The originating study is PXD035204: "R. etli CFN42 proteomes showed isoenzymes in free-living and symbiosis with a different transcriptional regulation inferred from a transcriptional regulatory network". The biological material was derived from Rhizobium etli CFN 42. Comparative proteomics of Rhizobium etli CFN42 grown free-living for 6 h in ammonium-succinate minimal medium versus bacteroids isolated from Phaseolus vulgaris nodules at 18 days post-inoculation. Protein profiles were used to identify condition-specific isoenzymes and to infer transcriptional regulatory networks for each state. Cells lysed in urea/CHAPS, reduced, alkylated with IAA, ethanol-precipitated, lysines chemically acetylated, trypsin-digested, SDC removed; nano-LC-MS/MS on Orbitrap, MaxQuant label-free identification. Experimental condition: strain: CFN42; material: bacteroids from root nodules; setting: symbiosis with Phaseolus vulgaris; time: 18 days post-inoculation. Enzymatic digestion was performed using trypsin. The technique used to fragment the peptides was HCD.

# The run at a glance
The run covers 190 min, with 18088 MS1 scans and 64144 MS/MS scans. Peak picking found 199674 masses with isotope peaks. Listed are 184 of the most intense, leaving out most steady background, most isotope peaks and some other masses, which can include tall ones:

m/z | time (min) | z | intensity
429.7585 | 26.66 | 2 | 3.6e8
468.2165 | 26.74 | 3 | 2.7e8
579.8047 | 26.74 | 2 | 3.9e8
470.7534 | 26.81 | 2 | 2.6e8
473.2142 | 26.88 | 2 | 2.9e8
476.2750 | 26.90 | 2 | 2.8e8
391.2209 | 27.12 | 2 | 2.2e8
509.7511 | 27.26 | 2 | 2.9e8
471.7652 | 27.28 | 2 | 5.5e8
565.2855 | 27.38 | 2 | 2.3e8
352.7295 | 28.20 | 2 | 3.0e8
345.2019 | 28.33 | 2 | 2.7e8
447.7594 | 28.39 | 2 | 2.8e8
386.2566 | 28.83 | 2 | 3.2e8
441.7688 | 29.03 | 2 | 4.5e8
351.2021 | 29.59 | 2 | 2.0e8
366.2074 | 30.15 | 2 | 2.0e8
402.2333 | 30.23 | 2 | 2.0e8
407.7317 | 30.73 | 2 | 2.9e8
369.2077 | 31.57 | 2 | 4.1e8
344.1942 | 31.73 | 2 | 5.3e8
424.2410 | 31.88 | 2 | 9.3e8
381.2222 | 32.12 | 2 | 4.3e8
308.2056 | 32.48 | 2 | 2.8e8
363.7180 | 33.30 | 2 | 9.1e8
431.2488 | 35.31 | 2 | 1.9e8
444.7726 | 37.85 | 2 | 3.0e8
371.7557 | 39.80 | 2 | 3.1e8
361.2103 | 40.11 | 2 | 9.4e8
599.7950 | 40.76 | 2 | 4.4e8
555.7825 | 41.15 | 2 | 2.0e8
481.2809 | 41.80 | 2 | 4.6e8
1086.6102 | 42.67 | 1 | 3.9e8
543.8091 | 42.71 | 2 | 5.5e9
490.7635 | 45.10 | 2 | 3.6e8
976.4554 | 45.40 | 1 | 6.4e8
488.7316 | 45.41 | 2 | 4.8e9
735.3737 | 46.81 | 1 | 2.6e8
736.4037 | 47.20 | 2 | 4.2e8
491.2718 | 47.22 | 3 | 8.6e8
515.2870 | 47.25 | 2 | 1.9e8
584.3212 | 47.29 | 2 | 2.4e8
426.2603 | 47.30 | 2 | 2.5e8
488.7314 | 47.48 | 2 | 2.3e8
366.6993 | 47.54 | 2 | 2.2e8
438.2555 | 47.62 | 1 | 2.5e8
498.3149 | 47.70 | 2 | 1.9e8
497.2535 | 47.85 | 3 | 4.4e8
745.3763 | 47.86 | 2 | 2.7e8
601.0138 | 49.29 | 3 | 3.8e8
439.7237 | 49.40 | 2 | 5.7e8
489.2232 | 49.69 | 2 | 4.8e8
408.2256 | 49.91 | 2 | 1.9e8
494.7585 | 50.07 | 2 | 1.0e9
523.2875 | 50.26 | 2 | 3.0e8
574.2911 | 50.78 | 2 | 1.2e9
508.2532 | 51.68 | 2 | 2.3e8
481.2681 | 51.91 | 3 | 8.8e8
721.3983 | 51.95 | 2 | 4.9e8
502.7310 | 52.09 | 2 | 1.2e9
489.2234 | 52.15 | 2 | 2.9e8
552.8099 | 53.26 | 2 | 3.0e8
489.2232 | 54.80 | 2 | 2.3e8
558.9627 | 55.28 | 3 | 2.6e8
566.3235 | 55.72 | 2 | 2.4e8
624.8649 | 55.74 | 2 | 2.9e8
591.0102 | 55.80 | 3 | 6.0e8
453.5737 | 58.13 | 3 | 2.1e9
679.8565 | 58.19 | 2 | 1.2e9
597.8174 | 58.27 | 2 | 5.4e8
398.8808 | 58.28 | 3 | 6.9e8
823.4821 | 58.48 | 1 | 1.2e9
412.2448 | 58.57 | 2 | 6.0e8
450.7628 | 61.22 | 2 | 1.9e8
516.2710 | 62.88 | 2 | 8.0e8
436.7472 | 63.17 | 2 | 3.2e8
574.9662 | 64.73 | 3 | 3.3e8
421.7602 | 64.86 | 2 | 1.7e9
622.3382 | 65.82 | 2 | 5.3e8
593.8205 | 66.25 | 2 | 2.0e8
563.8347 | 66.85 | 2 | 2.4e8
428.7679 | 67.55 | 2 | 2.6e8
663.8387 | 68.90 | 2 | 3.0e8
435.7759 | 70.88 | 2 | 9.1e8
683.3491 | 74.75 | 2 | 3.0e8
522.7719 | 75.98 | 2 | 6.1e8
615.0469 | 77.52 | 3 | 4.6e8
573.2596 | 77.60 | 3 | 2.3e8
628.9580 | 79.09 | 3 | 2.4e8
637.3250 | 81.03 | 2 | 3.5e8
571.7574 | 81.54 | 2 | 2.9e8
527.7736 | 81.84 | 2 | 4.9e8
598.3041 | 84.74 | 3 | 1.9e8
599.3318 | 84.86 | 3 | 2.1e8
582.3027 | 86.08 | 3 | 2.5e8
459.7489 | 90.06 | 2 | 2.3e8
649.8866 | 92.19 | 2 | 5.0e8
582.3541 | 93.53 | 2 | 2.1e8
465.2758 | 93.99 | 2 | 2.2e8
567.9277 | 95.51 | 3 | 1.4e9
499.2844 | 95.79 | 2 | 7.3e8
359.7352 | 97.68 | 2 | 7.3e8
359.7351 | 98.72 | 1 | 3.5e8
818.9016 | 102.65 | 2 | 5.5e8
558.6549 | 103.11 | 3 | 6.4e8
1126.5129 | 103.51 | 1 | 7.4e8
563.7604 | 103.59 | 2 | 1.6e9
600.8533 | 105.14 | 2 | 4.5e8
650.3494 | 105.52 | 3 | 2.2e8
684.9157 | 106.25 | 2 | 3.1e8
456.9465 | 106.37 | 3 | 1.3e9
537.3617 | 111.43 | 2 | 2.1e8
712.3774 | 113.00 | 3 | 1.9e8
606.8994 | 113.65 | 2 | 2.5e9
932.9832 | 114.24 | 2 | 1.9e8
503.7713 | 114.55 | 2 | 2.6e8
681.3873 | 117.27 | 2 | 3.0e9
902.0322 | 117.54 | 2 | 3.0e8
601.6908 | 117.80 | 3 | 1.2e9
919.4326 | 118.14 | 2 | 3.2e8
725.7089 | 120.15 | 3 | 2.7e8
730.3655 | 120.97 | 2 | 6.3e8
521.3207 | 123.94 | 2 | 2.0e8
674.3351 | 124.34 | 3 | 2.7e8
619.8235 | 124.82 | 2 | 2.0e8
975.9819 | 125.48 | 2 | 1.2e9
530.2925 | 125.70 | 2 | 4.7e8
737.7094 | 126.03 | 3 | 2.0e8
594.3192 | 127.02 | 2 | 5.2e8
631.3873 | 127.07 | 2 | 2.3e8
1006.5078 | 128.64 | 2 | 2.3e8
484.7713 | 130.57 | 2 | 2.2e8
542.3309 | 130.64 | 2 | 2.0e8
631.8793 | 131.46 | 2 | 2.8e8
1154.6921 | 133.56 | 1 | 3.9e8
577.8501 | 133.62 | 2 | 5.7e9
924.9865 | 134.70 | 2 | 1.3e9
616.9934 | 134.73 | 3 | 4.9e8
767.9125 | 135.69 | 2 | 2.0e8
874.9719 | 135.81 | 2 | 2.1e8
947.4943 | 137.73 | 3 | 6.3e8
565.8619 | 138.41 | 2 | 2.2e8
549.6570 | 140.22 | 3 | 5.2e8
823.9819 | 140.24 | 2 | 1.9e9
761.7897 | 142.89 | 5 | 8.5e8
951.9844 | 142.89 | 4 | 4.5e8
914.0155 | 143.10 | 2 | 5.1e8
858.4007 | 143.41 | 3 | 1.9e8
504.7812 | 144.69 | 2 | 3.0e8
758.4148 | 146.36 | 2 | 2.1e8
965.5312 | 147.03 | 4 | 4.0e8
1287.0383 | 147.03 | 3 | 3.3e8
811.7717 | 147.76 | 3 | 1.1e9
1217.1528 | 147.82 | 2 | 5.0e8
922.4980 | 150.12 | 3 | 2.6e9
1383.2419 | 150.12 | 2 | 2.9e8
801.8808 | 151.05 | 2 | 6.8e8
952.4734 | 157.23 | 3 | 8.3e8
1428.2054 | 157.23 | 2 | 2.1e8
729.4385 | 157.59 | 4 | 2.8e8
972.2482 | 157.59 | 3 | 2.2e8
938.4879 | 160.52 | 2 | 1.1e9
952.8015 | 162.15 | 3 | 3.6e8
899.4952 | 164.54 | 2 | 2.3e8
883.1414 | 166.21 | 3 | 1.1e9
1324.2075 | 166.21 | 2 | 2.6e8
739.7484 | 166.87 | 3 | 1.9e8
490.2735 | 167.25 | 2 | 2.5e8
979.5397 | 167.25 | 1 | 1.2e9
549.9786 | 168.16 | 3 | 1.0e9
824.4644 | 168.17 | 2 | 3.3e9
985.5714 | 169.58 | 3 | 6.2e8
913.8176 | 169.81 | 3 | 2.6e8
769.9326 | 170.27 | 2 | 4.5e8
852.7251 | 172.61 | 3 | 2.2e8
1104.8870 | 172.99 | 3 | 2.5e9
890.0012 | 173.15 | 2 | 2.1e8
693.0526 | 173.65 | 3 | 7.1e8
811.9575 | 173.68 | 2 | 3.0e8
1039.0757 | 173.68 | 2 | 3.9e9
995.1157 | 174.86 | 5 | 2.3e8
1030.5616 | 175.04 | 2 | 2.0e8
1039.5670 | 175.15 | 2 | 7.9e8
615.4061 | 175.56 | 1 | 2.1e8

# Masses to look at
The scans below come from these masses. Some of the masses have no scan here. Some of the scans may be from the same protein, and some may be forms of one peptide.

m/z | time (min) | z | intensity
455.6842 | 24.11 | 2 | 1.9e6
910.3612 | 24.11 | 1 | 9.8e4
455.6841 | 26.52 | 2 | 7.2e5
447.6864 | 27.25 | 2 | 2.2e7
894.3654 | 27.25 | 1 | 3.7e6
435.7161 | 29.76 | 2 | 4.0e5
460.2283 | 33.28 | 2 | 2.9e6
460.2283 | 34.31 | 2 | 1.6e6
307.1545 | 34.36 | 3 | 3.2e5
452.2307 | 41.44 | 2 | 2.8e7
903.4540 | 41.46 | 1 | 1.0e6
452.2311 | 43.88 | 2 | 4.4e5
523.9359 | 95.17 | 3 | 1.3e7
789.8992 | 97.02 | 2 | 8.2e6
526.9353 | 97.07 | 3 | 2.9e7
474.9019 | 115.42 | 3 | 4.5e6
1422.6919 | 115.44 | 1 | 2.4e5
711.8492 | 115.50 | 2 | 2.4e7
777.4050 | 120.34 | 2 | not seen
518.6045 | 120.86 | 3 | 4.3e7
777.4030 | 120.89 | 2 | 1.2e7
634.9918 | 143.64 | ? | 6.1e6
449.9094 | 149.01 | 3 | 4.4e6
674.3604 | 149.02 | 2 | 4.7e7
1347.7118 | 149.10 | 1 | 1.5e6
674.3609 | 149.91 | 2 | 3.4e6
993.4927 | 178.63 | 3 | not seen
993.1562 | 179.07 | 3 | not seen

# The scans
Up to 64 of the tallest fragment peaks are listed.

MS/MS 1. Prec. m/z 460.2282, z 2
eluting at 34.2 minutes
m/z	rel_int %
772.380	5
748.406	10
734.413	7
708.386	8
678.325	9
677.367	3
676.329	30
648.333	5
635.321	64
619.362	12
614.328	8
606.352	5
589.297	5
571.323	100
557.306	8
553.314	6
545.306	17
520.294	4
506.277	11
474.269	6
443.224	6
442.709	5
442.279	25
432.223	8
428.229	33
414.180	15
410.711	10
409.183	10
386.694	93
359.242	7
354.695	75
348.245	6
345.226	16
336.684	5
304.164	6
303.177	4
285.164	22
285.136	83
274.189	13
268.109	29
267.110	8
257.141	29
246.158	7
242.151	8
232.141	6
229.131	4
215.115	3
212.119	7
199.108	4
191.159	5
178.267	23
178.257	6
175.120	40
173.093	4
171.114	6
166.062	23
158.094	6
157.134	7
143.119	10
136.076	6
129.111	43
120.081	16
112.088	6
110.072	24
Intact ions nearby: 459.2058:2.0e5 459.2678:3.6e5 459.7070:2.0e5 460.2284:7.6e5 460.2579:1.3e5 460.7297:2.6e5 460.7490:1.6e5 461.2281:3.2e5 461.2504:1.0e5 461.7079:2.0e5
Annotated peaks: imm. H 110.072, imm. R-NH3 112.088, imm. F 120.081, y1-NH3 158.094, y1 175.120, y2-NH3 229.131, y2 246.158, a2 257.141, b2 285.136, y6-CH4SO^2+ 354.695, y3 359.242, y6^2+ 386.694, b3 414.180, precursor-CH4SO^2+ 428.229, y4-CH4SO 442.279, y4 506.277, y5-CH4SO 571.323, y5 635.321, y6-CH4SO 708.386, y6 772.380
Peptide matches:
1. FHEM(ox)IAR	99%

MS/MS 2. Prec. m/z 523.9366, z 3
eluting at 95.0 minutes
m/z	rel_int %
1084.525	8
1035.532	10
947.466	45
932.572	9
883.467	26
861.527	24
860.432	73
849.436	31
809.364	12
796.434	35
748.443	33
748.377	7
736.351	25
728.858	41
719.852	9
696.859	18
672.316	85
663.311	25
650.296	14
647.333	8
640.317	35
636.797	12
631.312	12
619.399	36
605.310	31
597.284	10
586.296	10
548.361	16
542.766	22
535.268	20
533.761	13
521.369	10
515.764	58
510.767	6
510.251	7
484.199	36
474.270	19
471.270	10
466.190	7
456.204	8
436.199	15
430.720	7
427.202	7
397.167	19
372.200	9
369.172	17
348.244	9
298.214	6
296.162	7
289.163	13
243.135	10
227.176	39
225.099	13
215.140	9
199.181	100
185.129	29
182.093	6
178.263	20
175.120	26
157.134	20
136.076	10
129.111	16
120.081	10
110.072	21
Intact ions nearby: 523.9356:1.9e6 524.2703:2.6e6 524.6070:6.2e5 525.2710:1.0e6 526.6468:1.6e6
Annotated peaks: imm. H 110.072, int. LA-CO 157.134, y1 175.120, int. LA 185.129, a2 199.181, int. HS 225.099, b2 227.176, y3 289.163, b3 298.214, y4-CH4SO 372.200, int. AGMH 397.167, y8^2+ 430.720, y4 436.199, y5-CH4SO 471.270, y10-CH4SO^2+ 510.767, y10-H2O^2+ 533.761, y5 535.268, y10^2+ 542.766, y6-CH4SO 586.296, y12^2+ 636.797, y13-CH4SO^2+ 640.317, y6 650.296, y13-H2O^2+ 663.311, y13^2+ 672.316, y14-CH4SO^2+ 696.859, y14-H2O^2+ 719.852, y14^2+ 728.858, y8-CH4SO 796.434, y8 860.432, y9-CH4SO 883.467, y9 947.466, b10 1035.532, y10 1084.525
Peptide matches:
1. ILAGMHSPLDVM(ox)GGR	99%
Likely also present: QALMMAIDR, 2+, precursor 524.77. Ions: y4 474.270, y5 605.310, y6 736.351, y7 849.436

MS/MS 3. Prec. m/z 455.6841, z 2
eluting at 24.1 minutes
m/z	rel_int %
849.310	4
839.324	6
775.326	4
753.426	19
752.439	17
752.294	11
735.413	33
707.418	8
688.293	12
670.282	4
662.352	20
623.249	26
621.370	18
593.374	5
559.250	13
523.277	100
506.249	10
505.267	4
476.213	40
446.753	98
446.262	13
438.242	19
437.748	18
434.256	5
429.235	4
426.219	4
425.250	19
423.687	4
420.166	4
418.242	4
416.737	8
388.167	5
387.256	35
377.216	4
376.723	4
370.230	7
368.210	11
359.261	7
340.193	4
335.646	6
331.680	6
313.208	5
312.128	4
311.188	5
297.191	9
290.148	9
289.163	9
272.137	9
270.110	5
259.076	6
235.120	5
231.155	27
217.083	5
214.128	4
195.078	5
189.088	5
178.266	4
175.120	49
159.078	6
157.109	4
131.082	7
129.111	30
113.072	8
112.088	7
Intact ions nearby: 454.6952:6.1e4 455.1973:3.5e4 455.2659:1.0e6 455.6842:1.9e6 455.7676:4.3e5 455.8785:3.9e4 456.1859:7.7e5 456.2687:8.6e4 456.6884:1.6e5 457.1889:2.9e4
Annotated peaks: imm. R-NH3 112.088, a2 131.082, y1-H2O 157.109, b2 159.078, y1 175.120, b3-H2O 270.110, y2-H2O 272.137, y2 290.148, y5^2+ 312.128, y7-CH4SO^2+ 388.167, y7^2+ 420.166, precursor-CH4SO^2+ 423.687, y4 476.213, y5-CH4SO 559.250, y5 623.249, y6-CH4SO 688.293, y6 752.294, y7-CH4SO 775.326, y7 839.324
Peptide matches:
1. ASEM(ox)GEDR	99%

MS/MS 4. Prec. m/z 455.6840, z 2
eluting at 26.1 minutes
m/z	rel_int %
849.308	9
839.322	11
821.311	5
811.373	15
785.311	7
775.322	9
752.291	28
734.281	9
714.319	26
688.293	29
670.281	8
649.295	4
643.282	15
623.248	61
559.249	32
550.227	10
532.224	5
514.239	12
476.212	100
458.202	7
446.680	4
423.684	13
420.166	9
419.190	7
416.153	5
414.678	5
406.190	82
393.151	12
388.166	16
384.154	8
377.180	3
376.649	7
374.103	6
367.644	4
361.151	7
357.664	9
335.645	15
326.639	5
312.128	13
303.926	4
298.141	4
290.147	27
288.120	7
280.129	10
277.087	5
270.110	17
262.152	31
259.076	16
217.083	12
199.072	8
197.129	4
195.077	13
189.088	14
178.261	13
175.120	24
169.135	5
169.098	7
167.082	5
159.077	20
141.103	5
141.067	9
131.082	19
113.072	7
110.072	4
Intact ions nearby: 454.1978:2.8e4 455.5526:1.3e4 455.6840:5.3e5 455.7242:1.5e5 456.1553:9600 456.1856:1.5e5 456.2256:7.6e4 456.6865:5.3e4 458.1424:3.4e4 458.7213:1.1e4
The same precursor as scan 3, but 2 min later. The peaks in common include that scan's y1, y2, y4, y5, y5^2+, y6, y7 and y7^2+.
Annotated peaks: a2 131.082, b2-H2O 141.067, b2 159.077, y1 175.120, int. SE-CO 189.088, int. SE-H2O 199.072, int. SE 217.083, int. EM(ox)-H2O 259.076, b3-H2O 270.110, int. EM(ox) 277.087, y5-CH4SO^2+ 280.129, b3 288.120, y2 290.147, y5^2+ 312.128, y6-H2O^2+ 367.644, y6^2+ 376.649, y7-CH4SO^2+ 388.166, y3 419.190, y7^2+ 420.166, precursor-CH4SO^2+ 423.684, precursor-H2O^2+ 446.680, y4-H2O 458.202, y4 476.212, y5-CH4SO 559.249, y5 623.248, y6-CH4SO 688.293, y6-H2O 734.281, y6 752.291, y7-CH4SO 775.322, y7-H2O 821.311, y7 839.322
Peptide matches:
1. ASEM(ox)GEDR	99%

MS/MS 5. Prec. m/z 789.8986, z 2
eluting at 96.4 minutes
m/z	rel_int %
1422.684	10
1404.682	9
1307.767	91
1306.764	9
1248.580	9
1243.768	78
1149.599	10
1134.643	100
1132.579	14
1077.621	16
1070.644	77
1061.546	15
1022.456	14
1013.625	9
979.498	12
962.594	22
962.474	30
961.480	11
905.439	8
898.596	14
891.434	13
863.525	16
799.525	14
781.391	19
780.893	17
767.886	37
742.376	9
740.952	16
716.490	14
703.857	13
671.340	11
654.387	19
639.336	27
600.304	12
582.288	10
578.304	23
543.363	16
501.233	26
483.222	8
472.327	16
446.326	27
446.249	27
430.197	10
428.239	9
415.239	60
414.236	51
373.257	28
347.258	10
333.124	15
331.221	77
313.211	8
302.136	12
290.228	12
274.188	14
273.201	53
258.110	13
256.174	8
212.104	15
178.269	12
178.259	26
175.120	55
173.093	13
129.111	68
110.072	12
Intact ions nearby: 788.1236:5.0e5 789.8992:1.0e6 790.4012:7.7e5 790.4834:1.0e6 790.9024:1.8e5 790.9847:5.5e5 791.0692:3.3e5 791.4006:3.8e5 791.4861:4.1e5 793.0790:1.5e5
Annotated peaks: b2 173.093, y1 175.120, b3 302.136, y2-H2O 313.211, y2 331.221, y3-H2O 428.239, b4 430.197, y3 446.249, b5-H2O 483.222, b5 501.233, b6-H2O 582.288, b6 600.304, y11^2+ 639.336, b7 671.340, y12^2+ 703.857, b8 742.376, precursor-H2O^2+ 780.893, precursor-NH3^2+ 781.391, y7-NH3 891.434, b9 905.439, y8-NH3 962.474, y8 979.498, y9-NH3 1061.546, y10-NH3 1132.579, y10 1149.599, b12 1248.580, b13 1404.682
Peptide matches:
1. TAEQAVAAYLDDRR	99%

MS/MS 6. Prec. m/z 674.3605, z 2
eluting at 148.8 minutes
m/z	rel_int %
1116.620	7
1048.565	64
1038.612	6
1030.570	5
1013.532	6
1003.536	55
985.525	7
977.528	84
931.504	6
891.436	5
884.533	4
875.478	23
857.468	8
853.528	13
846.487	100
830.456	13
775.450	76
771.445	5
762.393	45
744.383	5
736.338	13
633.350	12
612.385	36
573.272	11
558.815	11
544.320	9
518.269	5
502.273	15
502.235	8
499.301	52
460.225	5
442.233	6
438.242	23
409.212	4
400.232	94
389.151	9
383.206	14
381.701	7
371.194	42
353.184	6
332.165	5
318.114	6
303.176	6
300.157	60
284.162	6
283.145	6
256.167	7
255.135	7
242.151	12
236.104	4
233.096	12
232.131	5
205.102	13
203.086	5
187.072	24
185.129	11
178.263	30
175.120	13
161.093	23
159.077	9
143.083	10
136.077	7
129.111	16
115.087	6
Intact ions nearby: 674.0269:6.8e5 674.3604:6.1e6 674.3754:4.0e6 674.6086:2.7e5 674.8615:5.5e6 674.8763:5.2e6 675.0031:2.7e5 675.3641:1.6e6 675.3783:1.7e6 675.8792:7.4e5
Annotated peaks: imm. Y 136.077, a2 159.077, y1 175.120, int. AL 185.129, b2 187.072, int. AM 203.086, int. ALA 256.167, b3 300.157, y2 303.176, b4-H2O 353.184, b4 371.194, y3-NH3 383.206, y3 400.232, y4 499.301, b5 502.235, b6 573.272, y5 612.385, b7 736.338, y6 775.450, y7 846.487, y8 977.528, y9 1048.565
Peptide matches:
1. DALAMAYLVPQR	99%

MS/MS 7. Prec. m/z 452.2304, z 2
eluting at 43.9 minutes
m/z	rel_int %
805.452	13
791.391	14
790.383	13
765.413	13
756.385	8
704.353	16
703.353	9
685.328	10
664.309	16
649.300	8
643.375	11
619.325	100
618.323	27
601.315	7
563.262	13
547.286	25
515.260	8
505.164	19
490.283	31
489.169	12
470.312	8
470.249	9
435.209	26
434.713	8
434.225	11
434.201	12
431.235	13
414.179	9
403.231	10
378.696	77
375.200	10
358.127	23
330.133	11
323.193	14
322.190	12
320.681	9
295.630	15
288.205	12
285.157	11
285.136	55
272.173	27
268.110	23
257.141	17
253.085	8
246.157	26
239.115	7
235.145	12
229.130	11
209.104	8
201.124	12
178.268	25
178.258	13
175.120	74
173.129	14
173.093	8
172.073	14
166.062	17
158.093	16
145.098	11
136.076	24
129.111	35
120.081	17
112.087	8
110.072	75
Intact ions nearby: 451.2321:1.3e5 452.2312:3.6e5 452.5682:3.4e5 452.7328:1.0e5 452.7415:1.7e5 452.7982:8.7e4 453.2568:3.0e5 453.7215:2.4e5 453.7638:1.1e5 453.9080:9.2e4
Relative to scan 1, this peptide measures about 16.00 Da lighter. The peaks in common include that scan's b2, b3, y1 and y2. Shifted by that mass, divided by the ion's charge: scan 1's y4 to 490.283, y5 to 619.325, y6 to 756.385, y6^2+ to 378.696.
Annotated peaks: imm. H 110.072, imm. R-NH3 112.087, imm. F 120.081, y1-NH3 158.093, y1 175.120, y2-NH3 229.130, y2 246.157, a2 257.141, b2 285.136, y6^2+ 378.696, b3 414.179, y4 490.283, y5-H2O 601.315, y5 619.325, y6 756.385
Peptide matches:
1. FHEMIAR	99%

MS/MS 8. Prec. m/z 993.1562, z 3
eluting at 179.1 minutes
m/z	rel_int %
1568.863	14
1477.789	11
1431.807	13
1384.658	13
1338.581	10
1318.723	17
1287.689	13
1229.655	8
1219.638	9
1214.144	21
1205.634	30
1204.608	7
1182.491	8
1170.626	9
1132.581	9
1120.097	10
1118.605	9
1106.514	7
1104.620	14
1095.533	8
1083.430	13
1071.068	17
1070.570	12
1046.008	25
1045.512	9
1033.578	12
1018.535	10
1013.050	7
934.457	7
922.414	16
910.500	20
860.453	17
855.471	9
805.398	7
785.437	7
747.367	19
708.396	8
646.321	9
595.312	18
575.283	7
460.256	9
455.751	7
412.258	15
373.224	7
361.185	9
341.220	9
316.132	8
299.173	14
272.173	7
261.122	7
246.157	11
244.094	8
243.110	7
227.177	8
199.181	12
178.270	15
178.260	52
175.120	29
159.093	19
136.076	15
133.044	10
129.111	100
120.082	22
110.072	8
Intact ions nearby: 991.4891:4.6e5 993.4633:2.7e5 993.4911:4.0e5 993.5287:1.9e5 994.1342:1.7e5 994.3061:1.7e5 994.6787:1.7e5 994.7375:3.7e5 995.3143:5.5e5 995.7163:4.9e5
Annotated peaks: imm. H 110.072, imm. F 120.082, imm. C(cam) 133.044, imm. W 159.093, y1 175.120, b3 244.094, y2 272.173, y3 373.224, y18^2+ 1013.050, y19^2+ 1070.570, y19^2+ isotope 1071.068, y9 1118.605, y20^2+ 1120.097, y21^2+ 1170.626, y10 1205.634, y22^2+ 1214.144, y23^2+ 1287.689, y11 1318.723, y12 1431.807, y13 1568.863
Peptide matches:
1. GDAC(cam)FSTVDTNAAVHLLSGFLEIWTPR	99%

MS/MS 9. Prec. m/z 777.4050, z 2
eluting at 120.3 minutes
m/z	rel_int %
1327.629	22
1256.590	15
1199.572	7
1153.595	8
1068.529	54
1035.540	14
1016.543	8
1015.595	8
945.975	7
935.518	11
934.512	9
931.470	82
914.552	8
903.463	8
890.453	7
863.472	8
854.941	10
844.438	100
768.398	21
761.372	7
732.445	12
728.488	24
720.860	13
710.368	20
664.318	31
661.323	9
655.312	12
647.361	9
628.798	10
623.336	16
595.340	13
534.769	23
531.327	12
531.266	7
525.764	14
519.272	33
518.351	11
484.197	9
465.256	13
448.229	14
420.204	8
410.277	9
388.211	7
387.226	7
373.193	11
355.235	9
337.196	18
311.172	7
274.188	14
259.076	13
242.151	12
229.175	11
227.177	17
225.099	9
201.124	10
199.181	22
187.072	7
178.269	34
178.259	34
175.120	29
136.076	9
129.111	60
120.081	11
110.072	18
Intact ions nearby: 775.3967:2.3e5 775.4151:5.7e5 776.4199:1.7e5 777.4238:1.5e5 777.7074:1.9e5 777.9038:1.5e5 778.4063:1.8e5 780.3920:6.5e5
Relative to scan 2, this peptide measures about 15.99 Da lighter. The peaks in common include that scan's b2, b10 and y1. Moved by the same mass: scan 2's y4 to 420.204, y5 to 519.272, y8 to 844.438, y9 to 931.470, y10 to 1068.529.
Annotated peaks: imm. H 110.072, y1 175.120, a2 199.181, int. HS 225.099, b2 227.177, int. LAG 242.151, b4 355.235, int. LAGM 373.193, y4 420.204, y5 519.272, y10-H2O^2+ 525.764, y10^2+ 534.769, a6 595.340, b6 623.336, y12^2+ 628.798, y13-H2O^2+ 655.312, y13^2+ 664.318, b7 710.368, y14^2+ 720.860, precursor-H2O^2+ 768.398, y8 844.438, y9 931.470, b10 1035.540, y10 1068.529, y11 1199.572, y12 1256.590, y13 1327.629
Peptide matches:
1. ILAGMHSPLDVMGGR	99%

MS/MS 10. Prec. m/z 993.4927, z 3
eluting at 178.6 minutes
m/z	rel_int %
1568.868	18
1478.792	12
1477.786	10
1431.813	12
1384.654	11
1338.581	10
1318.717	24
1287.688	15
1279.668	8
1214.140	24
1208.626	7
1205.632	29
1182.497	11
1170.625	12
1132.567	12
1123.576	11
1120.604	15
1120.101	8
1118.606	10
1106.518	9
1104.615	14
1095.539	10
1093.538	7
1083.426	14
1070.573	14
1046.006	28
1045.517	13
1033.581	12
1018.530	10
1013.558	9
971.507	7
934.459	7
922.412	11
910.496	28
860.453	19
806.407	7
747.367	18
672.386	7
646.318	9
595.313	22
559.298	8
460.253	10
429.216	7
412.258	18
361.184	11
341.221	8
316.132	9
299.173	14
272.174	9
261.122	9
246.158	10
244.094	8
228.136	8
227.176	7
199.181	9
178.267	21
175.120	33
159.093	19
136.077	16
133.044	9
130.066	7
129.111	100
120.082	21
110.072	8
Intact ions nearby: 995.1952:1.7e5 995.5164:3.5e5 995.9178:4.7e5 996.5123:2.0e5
Annotated peaks: imm. H 110.072, imm. F 120.082, imm. C(cam) 133.044, imm. W 159.093, y1 175.120, b3 244.094, y2 272.174, int. EIW 429.216, y4 559.298, y5 672.386, y19^2+ 1070.573, y9 1118.606, y20^2+ 1120.101, y20^2+ isotope 1120.604, y21^2+ 1170.625, y10 1205.632, y22^2+ 1214.140, y23^2+ 1287.688, y11 1318.717, y12 1431.813, y13 1568.868
Peptide matches:
1. GDAC(cam)FSTVDTNAAVHLLSGFLEIWTPR at M+1	99%

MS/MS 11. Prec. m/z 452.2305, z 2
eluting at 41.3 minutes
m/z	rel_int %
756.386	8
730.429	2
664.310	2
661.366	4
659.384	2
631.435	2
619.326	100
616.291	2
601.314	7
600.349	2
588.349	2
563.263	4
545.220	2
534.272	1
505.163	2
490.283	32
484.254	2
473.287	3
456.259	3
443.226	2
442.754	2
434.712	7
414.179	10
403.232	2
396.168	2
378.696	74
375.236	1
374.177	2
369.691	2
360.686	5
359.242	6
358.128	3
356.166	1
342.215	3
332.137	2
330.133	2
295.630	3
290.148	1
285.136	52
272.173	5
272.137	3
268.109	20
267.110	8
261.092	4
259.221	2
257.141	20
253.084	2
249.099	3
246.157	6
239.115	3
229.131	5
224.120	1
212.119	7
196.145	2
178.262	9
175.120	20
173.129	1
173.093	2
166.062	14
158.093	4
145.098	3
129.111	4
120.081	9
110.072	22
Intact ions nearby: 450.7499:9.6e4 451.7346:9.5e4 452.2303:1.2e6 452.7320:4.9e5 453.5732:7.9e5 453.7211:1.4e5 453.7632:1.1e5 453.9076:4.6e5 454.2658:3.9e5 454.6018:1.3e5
The same precursor as scan 7, but 3 min earlier. The peaks in common include scan 7's b2, b3, y1, y2, y4, y5, y6 and y6^2+.
Annotated peaks: imm. H 110.072, imm. F 120.081, y1-NH3 158.093, y1 175.120, y2-NH3 229.131, int. HE-CO 239.115, y2 246.157, int. HE-H2O 249.099, a2 257.141, int. EM 261.092, int. HE 267.110, b2 285.136, y3-NH3 342.215, b6-H2O^2+ 356.166, y3 359.242, y6-H2O^2+ 369.691, int. EMI 374.177, y6^2+ 378.696, b3-H2O 396.168, b3 414.179, precursor-H2O^2+ 443.226, y4 490.283, b4 545.220, y5-H2O 601.314, y5 619.326, y6 756.386
Peptide matches:
1. FHEMIAR	99%

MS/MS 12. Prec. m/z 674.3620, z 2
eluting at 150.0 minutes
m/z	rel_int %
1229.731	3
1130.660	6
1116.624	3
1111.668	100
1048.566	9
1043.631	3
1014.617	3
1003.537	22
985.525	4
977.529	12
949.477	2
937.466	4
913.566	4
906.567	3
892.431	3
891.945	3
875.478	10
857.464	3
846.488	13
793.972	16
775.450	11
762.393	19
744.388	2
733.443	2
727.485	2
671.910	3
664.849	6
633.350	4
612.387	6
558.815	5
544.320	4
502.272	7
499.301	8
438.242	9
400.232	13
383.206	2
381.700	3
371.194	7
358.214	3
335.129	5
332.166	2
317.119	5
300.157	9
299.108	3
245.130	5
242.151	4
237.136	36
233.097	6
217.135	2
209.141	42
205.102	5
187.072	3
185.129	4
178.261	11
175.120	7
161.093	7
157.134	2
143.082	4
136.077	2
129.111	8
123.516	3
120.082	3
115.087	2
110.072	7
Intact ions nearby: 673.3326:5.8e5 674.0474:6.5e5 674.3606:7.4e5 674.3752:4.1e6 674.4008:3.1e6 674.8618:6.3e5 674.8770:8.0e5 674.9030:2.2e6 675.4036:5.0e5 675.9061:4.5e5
Same precursor as scan 6. Recurring here: that scan's y1, y3, y4, y5, y6, y7, y8 and y9.
Annotated peaks: imm. Y 136.077, y1 175.120, b2 187.072, b3 300.157, b4 371.194, y3-NH3 383.206, y3 400.232, y4 499.301, y5 612.387, y6 775.450, y7 846.488, y8 977.529, y9 1048.566
Peptide matches:
1. DALAMAYLVPQR	99%
Likely also present: HVPTWAALLALR, 2+, precursor 674.40. Ions: b2 237.136, y7 727.485, y8 913.566, y9 1014.617, y10 1111.668

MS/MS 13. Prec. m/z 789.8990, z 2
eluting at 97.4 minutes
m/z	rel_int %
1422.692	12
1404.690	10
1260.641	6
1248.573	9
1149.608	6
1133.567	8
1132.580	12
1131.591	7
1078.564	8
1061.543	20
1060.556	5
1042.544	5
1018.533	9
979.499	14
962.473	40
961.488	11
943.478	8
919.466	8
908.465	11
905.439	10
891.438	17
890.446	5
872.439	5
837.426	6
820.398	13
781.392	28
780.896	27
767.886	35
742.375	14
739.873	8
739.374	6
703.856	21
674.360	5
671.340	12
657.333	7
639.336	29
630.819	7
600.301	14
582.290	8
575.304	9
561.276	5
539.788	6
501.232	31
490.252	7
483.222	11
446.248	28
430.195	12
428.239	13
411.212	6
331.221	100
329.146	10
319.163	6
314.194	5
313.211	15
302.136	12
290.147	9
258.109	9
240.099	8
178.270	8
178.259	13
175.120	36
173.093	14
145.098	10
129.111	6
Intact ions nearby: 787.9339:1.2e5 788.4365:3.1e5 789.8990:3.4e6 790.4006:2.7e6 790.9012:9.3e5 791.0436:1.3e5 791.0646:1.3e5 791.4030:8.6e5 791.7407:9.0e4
The same precursor as scan 5. Shared peaks include scan 5's b13, y1, y2, y3, y8, y10, y11^2+ and y12^2+.
Annotated peaks: a2 145.098, b2 173.093, y1 175.120, int. EQ-H2O 240.099, int. EQ 258.109, b3 302.136, y2-H2O 313.211, y2-NH3 314.194, int. AEQ 329.146, y2 331.221, y3-H2O 428.239, b4 430.195, y3 446.248, b5-H2O 483.222, y8^2+ 490.252, b5 501.232, y9^2+ 539.788, y4 561.276, y10^2+ 575.304, b6-H2O 582.290, b6 600.301, y11-NH3^2+ 630.819, y11^2+ 639.336, y5-NH3 657.333, b7 671.340, y5 674.360, y12^2+ 703.856, y13^2+ 739.374, y13^2+ isotope 739.873, b8 742.375, precursor-H2O^2+ 780.896, precursor-NH3^2+ 781.392, y6-NH3 820.398, y6 837.426, y7-H2O 890.446, y7-NH3 891.438, b9 905.439, y7 908.465, y8-H2O 961.488, y8-NH3 962.473, y8 979.499, b10 1018.533, y9-H2O 1060.556, y9-NH3 1061.543, y9 1078.564, y10-H2O 1131.591, y10-NH3 1132.580, y10 1149.608, b12 1248.573, y11-NH3 1260.641, b13 1404.690
Peptide matches:
1. TAEQAVAAYLDDRR	99%

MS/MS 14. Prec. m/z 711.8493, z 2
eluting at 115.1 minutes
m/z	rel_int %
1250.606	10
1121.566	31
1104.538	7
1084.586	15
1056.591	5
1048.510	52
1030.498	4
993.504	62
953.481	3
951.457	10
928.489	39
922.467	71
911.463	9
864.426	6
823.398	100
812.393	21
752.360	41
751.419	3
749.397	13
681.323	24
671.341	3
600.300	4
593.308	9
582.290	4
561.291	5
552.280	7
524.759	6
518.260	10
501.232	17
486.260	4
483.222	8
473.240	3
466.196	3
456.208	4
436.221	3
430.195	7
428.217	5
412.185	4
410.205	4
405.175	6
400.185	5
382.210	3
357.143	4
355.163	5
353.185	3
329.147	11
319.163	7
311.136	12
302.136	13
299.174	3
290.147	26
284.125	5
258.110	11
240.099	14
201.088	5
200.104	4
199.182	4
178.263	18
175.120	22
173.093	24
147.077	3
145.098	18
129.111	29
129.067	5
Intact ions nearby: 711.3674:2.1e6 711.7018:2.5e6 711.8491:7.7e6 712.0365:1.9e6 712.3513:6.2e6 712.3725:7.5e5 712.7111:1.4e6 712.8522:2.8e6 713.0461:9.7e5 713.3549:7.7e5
Compared with scan 5, the neutral mass is about 156.10 Da lighter. Recurring here: scan 5's b2, b3, b4, b5, b6, b7 and y1. Moved by the same mass, divided by the ion's charge: scan 5's y3 to 290.147 (y2 here), y8 to 823.398 (y7 here), y10 to 993.504 (y9 here), y11^2+ to 561.291 (y10^2+ here).
Annotated peaks: a2 145.098, b2 173.093, y1 175.120, int. QA 200.104, int. AE 201.088, int. EQ-H2O 240.099, int. EQ 258.110, b3-H2O 284.125, y2 290.147, int. QAV 299.174, b3 302.136, int. AEQ-H2O 311.136, int. AEQ 329.147, int. AEQA 400.185, y3 405.175, b4-H2O 412.185, int. EQAV 428.217, b4 430.195, a5 473.240, b5-H2O 483.222, b5 501.232, y4 518.260, y10-H2O^2+ 552.280, y10^2+ 561.291, b6-H2O 582.290, b6 600.300, b7 671.341, y5 681.323, y6 752.360, y7 823.398, y8 922.467, y9 993.504, y10-NH3 1104.538, y10 1121.566, y11 1250.606
Peptide matches:
1. TAEQAVAAYLDDR	99%

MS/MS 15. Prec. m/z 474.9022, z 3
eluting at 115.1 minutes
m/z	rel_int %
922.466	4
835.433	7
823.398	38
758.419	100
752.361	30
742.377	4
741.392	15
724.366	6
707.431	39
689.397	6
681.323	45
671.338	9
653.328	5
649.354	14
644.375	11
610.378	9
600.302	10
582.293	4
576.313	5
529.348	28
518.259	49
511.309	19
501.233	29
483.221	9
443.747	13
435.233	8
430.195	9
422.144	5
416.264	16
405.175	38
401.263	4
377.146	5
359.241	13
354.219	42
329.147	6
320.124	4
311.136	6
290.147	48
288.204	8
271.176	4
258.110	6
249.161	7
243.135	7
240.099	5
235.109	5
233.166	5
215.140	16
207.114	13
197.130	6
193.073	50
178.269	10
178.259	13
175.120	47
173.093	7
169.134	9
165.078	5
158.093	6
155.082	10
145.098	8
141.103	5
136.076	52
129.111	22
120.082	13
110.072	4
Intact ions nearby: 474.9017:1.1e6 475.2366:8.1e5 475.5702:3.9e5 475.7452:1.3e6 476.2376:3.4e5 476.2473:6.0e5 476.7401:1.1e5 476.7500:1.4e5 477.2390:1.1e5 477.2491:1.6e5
Same neutral mass as scan 14, in a different charge state and at about the same time. Shared peaks include scan 14's y1, y2, y3, y4, y5, y6, y7 and y8.
Annotated peaks: imm. Y 136.076, a2 145.098, b2-H2O 155.082, y1-NH3 158.093, b2 173.093, y1 175.120, int. AY-CO 207.114, int. AY 235.109, int. EQ-H2O 240.099, int. EQ 258.110, y2 290.147, int. AEQ-H2O 311.136, int. AEQ 329.147, y3 405.175, b4 430.195, b5-H2O 483.221, b5 501.233, y4 518.259, b6-H2O 582.293, b6 600.302, b7-H2O 653.328, b7 671.338, y5 681.323, b8-H2O 724.366, b8 742.377, y6 752.361, y7 823.398, y8 922.466
Peptide matches:
1. TAEQAVAAYLDDR	99%

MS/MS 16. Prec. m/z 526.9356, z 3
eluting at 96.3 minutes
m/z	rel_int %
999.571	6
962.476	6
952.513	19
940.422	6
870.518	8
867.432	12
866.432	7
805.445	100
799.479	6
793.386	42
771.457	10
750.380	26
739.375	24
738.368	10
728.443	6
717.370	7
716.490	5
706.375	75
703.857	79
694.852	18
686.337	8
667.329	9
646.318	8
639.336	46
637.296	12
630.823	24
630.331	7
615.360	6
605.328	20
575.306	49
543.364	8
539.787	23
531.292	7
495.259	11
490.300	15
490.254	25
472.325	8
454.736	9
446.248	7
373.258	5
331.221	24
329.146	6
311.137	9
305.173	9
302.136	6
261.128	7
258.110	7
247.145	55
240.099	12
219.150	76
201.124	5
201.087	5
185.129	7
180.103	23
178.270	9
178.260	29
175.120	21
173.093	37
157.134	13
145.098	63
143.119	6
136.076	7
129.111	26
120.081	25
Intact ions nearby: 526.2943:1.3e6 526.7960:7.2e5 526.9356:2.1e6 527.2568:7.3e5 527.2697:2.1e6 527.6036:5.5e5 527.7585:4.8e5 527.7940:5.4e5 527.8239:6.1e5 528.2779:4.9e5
Same neutral mass as scan 13, at another charge. Recurring here: that scan's y2, y3, y8^2+, y9^2+, y10^2+, y11^2+, y12^2+ and y13^2+.
Annotated peaks: imm. Y 136.076, a2 145.098, b2 173.093, y1 175.120, b3 302.136, int. AEQ-H2O 311.137, int. AEQ 329.146, y2 331.221, y3 446.248, y7^2+ 454.736, y8^2+ 490.254, y9^2+ 539.787, y10^2+ 575.306, y11-H2O^2+ 630.331, y11-NH3^2+ 630.823, y11^2+ 639.336, y12-H2O^2+ 694.852, y12^2+ 703.857, y13^2+ 739.375, y8-NH3 962.476
Peptide matches:
1. TAEQAVAAYLDDRR	99%
Likely also present: VFVTDLTTR, 2+, precursor 526.29. Ions: b2 247.145, y4 490.300, y5 605.328, y6 706.375, y7 805.445, y8 952.513

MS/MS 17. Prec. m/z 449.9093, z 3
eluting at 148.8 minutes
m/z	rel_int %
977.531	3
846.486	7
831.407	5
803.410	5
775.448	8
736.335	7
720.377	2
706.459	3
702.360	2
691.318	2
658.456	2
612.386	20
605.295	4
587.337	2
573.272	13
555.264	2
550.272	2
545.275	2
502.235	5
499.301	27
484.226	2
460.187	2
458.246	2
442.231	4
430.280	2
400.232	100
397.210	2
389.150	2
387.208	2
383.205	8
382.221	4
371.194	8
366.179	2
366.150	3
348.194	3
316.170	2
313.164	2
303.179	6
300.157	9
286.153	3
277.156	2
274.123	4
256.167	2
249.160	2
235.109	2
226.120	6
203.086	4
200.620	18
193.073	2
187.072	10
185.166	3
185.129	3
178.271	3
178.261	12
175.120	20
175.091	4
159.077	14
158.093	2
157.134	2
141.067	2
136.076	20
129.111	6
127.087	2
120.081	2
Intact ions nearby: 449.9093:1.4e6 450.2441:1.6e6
The same neutral mass as scan 6, in a different charge state and at about the same time. The peaks in common include that scan's y1, y2, y3, y4, y5, y6, y7 and y8.
Annotated peaks: imm. Y 136.076, int. AL-CO 157.134, y1-NH3 158.093, a2 159.077, int. AM-CO 175.091, y1 175.120, int. AL 185.129, b2 187.072, y3^2+ 200.620, int. AM 203.086, int. PQ 226.120, int. AY 235.109, int. YL-CO 249.160, int. ALA 256.167, int. AMA 274.123, int. YL 277.156, y2-NH3 286.153, b3 300.157, y2 303.179, int. LAM 316.170, int. AYL 348.194, int. MAY 366.150, b4 371.194, y3-H2O 382.221, y3-NH3 383.205, int. ALAM 387.208, y3 400.232, b5-H2O 484.226, y4 499.301, b5 502.235, a6 545.275, b6-H2O 555.264, b6 573.272, y5 612.386, b7 736.335, y6 775.448, b8-H2O 831.407, y7 846.486, y8 977.531
Peptide matches:
1. DALAMAYLVPQR	99%

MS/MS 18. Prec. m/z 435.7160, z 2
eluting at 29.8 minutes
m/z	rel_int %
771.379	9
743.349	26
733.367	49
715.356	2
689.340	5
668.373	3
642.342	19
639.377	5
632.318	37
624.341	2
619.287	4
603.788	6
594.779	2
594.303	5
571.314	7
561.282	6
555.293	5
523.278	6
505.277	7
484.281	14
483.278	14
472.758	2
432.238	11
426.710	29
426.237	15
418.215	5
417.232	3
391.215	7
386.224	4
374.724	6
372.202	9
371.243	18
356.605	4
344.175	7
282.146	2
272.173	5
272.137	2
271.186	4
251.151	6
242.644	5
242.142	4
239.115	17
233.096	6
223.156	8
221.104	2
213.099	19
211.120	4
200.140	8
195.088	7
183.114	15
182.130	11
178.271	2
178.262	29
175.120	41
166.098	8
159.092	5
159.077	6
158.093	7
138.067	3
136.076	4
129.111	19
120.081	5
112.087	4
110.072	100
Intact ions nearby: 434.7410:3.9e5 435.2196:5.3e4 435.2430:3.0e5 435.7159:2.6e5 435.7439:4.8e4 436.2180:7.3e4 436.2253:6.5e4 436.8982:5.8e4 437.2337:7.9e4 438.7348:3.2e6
Annotated peaks: imm. H 110.072, imm. R-NH3 112.087, y1-NH3 158.093, imm. W 159.092, y1 175.120, a2 211.120, b2-H2O 221.104, b2 239.115, y4-H2O^2+ 272.137, y2-NH3 344.175, precursor-H2O^2+ 426.710, y3 432.238, y4 561.282, y5 632.318, y6-H2O 715.356, y6 733.367
Peptide matches:
1. HTAEAWR	99%

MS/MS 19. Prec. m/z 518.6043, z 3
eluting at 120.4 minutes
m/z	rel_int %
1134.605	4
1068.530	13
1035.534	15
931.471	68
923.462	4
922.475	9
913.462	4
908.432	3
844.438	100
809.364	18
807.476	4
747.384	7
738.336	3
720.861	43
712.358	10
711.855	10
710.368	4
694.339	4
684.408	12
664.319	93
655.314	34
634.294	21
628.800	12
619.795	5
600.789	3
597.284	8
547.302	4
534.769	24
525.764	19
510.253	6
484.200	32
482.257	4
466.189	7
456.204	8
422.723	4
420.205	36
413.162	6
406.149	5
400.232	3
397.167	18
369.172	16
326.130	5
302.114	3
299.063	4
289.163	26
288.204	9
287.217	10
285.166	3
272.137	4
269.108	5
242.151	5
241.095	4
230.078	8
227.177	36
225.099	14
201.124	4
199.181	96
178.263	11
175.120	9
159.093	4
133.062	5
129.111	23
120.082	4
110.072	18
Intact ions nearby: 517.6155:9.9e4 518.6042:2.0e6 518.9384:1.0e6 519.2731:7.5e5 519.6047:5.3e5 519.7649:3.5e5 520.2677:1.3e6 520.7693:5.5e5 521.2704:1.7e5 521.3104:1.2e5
Same neutral mass as scan 9, in a different charge state and at about the same time. The peaks in common include scan 9's y4, y8, y9, y10, y10^2+, y12^2+, y13^2+ and y14^2+.
Annotated peaks: imm. H 110.072, y1 175.120, a2 199.181, int. HS 225.099, b2 227.177, int. LAG 242.151, int. MH 269.108, y3-NH3 272.137, y3 289.163, int. GMH 326.130, int. AGMH 397.167, int. GMHS 413.162, y4 420.205, y8^2+ 422.723, y10-H2O^2+ 525.764, y10^2+ 534.769, y12-H2O^2+ 619.795, y12^2+ 628.800, y6 634.294, y13-H2O^2+ 655.314, y13^2+ 664.319, b7 710.368, y14-H2O^2+ 711.855, y14-H2O^2+ isotope 712.358, y14^2+ 720.861, y7 747.384, y8 844.438, y9-H2O 913.462, y9 931.471, b10 1035.534, y10 1068.530, b11 1134.605
Peptide matches:
1. ILAGMHSPLDVMGGR	99%

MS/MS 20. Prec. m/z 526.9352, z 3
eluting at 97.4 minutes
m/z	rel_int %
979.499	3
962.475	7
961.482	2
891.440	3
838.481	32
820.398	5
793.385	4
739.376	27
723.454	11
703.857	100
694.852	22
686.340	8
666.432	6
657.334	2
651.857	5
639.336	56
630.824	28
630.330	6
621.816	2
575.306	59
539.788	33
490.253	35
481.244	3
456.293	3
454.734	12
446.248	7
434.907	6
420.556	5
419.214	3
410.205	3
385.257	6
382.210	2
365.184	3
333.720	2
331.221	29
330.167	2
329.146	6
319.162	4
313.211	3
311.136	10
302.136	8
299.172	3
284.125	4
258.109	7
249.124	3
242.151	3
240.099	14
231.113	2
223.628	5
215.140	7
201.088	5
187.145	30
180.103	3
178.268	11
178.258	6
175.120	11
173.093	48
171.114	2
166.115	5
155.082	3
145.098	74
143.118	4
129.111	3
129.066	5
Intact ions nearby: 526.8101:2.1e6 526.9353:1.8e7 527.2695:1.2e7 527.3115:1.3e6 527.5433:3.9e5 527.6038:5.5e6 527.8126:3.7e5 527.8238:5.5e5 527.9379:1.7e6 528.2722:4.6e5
The same neutral mass as scan 13, at another charge and at about the same time. Shared peaks include that scan's y3, y8, y8^2+, y9^2+, y10^2+, y11^2+, y12^2+ and y13^2+.
Annotated peaks: int. AV-CO 143.118, a2 145.098, b2-H2O 155.082, y2^2+ 166.115, int. AV 171.114, b2 173.093, y1 175.120, int. AE 201.088, y3^2+ 223.628, int. EQ-H2O 240.099, int. AVA 242.151, int. EQ 258.109, b3-H2O 284.125, int. QAV 299.172, b3 302.136, int. AEQ-H2O 311.136, y2-H2O 313.211, int. AEQ 329.146, y2 331.221, y6^2+ 419.214, y3 446.248, y7^2+ 454.734, y8-H2O^2+ 481.244, y8^2+ 490.253, y9^2+ 539.788, y10^2+ 575.306, y11-H2O^2+ 630.330, y11-NH3^2+ 630.824, y11^2+ 639.336, y5-NH3 657.334, y12-H2O^2+ 694.852, y12^2+ 703.857, y13^2+ 739.376, y6-NH3 820.398, y7-NH3 891.440, y8-H2O 961.482, y8-NH3 962.475, y8 979.499
Peptide matches:
1. TAEQAVAAYLDDRR	99%

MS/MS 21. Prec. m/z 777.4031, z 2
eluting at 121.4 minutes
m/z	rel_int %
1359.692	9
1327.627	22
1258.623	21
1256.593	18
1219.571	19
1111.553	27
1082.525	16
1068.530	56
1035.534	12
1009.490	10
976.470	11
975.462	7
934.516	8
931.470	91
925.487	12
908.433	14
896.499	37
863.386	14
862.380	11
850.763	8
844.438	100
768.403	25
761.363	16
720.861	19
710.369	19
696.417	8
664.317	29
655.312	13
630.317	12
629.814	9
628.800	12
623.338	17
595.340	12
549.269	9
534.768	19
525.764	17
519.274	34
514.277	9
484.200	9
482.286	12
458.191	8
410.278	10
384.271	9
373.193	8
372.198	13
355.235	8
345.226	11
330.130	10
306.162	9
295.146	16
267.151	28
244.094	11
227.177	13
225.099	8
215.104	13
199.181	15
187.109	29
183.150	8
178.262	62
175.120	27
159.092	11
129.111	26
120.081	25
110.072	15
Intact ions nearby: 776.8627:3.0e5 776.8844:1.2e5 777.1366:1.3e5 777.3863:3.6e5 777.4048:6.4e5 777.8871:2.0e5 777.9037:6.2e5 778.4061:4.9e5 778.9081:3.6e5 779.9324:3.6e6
Same neutral mass as scan 19, at another charge. Recurring here: that scan's y1, y8, y9, y10, y10^2+, y12^2+, y13^2+ and y14^2+.
Annotated peaks: imm. H 110.072, y1 175.120, int. DV-CO 187.109, a2 199.181, int. DV 215.104, int. HS 225.099, b2 227.177, b4 355.235, int. LAGM 373.193, y5 519.274, y10-H2O^2+ 525.764, y10^2+ 534.768, a6 595.340, b6 623.338, y12^2+ 628.800, y13-H2O^2+ 655.312, y13^2+ 664.317, b7 710.369, y14^2+ 720.861, precursor-H2O^2+ 768.403, y8 844.438, y9 931.470, b10 1035.534, y10 1068.530, y12 1256.593, y13 1327.627
Peptide matches:
1. ILAGMHSPLDVMGGR	99%

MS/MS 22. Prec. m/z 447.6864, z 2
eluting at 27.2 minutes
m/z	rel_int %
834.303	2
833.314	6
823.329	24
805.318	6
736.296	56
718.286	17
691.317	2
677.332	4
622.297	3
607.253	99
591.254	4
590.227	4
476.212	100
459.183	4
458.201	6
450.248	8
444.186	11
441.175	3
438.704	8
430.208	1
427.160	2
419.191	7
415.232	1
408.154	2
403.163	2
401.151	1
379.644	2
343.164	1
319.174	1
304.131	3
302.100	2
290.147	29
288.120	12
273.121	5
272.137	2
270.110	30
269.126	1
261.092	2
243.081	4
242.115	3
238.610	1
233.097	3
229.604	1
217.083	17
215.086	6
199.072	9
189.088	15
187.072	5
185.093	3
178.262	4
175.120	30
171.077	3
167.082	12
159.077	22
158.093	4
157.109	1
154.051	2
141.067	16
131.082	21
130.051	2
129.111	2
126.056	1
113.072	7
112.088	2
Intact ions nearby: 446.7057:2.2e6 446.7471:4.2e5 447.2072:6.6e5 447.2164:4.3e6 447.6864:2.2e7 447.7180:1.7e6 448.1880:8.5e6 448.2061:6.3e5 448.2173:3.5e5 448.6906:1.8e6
Relative to scan 4, the neutral mass is about 16.00 Da lighter. The peaks in common include that scan's b2, b3, y1, y2, y3 and y4. Shifted by that mass, divided by the ion's charge: scan 4's y5 to 607.253, y5^2+ to 304.131, y6 to 736.296, y7 to 823.329.
Annotated peaks: imm. R-NH3 112.088, a2 131.082, b2-H2O 141.067, y1-H2O 157.109, y1-NH3 158.093, b2 159.077, y1 175.120, int. GE 187.072, int. SE-CO 189.088, int. SE-H2O 199.072, int. SE 217.083, y4-H2O^2+ 229.604, int. EM-CO 233.097, y4^2+ 238.610, int. EM-H2O 243.081, int. EM 261.092, b3-H2O 270.110, y2-H2O 272.137, y2-NH3 273.121, b3 288.120, y2 290.147, int. GED 302.100, y5^2+ 304.131, b4-H2O 401.151, y7-H2O^2+ 403.163, y3 419.191, y4-H2O 458.201, y4-NH3 459.183, y4 476.212, y5-NH3 590.227, y5 607.253, y6-H2O 718.286, y6 736.296, y7-H2O 805.318, y7 823.329
Peptide matches:
1. ASEMGEDR	99%
Likely also present: RDGDFQR, 2+, precursor 447.22. Ions: b4 444.186, y3 450.248, b5 591.254, y5 622.297

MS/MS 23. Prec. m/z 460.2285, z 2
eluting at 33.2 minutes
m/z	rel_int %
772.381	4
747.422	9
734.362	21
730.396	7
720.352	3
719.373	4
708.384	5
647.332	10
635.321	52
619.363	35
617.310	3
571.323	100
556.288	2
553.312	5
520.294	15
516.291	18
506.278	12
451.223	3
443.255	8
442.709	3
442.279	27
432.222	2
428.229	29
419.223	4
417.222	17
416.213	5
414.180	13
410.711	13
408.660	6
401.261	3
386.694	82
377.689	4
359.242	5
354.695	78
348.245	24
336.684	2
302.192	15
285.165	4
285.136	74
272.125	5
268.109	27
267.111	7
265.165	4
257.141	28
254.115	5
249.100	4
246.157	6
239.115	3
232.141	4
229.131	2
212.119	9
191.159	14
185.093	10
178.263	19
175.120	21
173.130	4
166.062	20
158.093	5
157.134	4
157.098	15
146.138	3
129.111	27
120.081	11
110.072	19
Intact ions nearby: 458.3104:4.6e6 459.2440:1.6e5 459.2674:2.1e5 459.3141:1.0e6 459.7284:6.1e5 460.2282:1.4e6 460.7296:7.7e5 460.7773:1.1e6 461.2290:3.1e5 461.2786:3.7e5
The same precursor as scan 1. Recurring here: that scan's b3, y1, y2, y3, y4, y5, y6 and y6^2+.
Annotated peaks: imm. H 110.072, imm. F 120.081, y1-NH3 158.093, y1 175.120, y2-NH3 229.131, y2 246.157, a2 257.141, b2 285.136, y6-CH4SO^2+ 354.695, y3 359.242, y6-H2O^2+ 377.689, y6^2+ 386.694, b3 414.180, precursor-CH4SO^2+ 428.229, y4-CH4SO 442.279, precursor-H2O^2+ 451.223, y4 506.278, y5-CH4SO 571.323, y5-H2O 617.310, y5 635.321, y6-CH4SO 708.384, y6 772.381
Peptide matches:
1. FHEM(ox)IAR	99%

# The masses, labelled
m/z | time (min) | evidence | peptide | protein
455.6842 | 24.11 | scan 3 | ASEM(ox)GEDR | Phosphatase protein (Q2K504)
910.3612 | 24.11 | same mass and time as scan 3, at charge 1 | ASEM(ox)GEDR | Phosphatase protein (Q2K504)
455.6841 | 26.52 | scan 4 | ASEM(ox)GEDR | Phosphatase protein (Q2K504)
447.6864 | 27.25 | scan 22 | ASEMGEDR | Phosphatase protein (Q2K504)
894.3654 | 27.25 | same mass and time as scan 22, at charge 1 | ASEMGEDR | Phosphatase protein (Q2K504)
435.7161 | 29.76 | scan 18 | HTAEAWR | Phosphatase protein (Q2K504)
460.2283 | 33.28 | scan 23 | FHEM(ox)IAR | Phosphatase protein (Q2K504)
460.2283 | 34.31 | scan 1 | FHEM(ox)IAR | Phosphatase protein (Q2K504)
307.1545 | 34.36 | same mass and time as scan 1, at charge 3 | FHEM(ox)IAR | Phosphatase protein (Q2K504)
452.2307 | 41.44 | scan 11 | FHEMIAR | Phosphatase protein (Q2K504)
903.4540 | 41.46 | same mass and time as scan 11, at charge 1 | FHEMIAR | Phosphatase protein (Q2K504)
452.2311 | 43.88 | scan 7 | FHEMIAR | Phosphatase protein (Q2K504)
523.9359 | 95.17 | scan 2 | ILAGMHSPLDVM(ox)GGR | Phosphatase protein (Q2K504)
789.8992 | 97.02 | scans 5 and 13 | TAEQAVAAYLDDRR | Phosphatase protein (Q2K504)
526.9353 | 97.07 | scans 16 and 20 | TAEQAVAAYLDDRR | Phosphatase protein (Q2K504)
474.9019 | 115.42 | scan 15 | TAEQAVAAYLDDR | Phosphatase protein (Q2K504)
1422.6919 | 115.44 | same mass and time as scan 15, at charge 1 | TAEQAVAAYLDDR | Phosphatase protein (Q2K504)
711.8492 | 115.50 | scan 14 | TAEQAVAAYLDDR | Phosphatase protein (Q2K504)
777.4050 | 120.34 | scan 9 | ILAGMHSPLDVMGGR | Phosphatase protein (Q2K504)
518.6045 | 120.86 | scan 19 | ILAGMHSPLDVMGGR | Phosphatase protein (Q2K504)
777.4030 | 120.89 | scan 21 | ILAGMHSPLDVMGGR | Phosphatase protein (Q2K504)
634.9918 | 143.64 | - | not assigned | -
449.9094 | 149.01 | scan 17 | DALAMAYLVPQR | Phosphatase protein (Q2K504)
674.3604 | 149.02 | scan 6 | DALAMAYLVPQR | Phosphatase protein (Q2K504)
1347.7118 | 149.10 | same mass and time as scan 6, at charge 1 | DALAMAYLVPQR | Phosphatase protein (Q2K504)
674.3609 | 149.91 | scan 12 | DALAMAYLVPQR | Phosphatase protein (Q2K504)
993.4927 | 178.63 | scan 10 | GDAC(cam)FSTVDTNAAVHLLSGFLEIWTPR at M+1 | Phosphatase protein (Q2K504)
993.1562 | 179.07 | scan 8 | GDAC(cam)FSTVDTNAAVHLLSGFLEIWTPR | Phosphatase protein (Q2K504)

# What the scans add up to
- Scans 1, 2, 3, 4, 5, 6, 7, 8, 9, 10, 11, 12, 13, 14, 15, 16, 17, 18, 19, 20, 21, 22 and 23: 8 peptides of Phosphatase protein (RHE_CH03318, Q2K504). These scans cover residues 106-132, 189-202 and 325-373 of its 694 residues.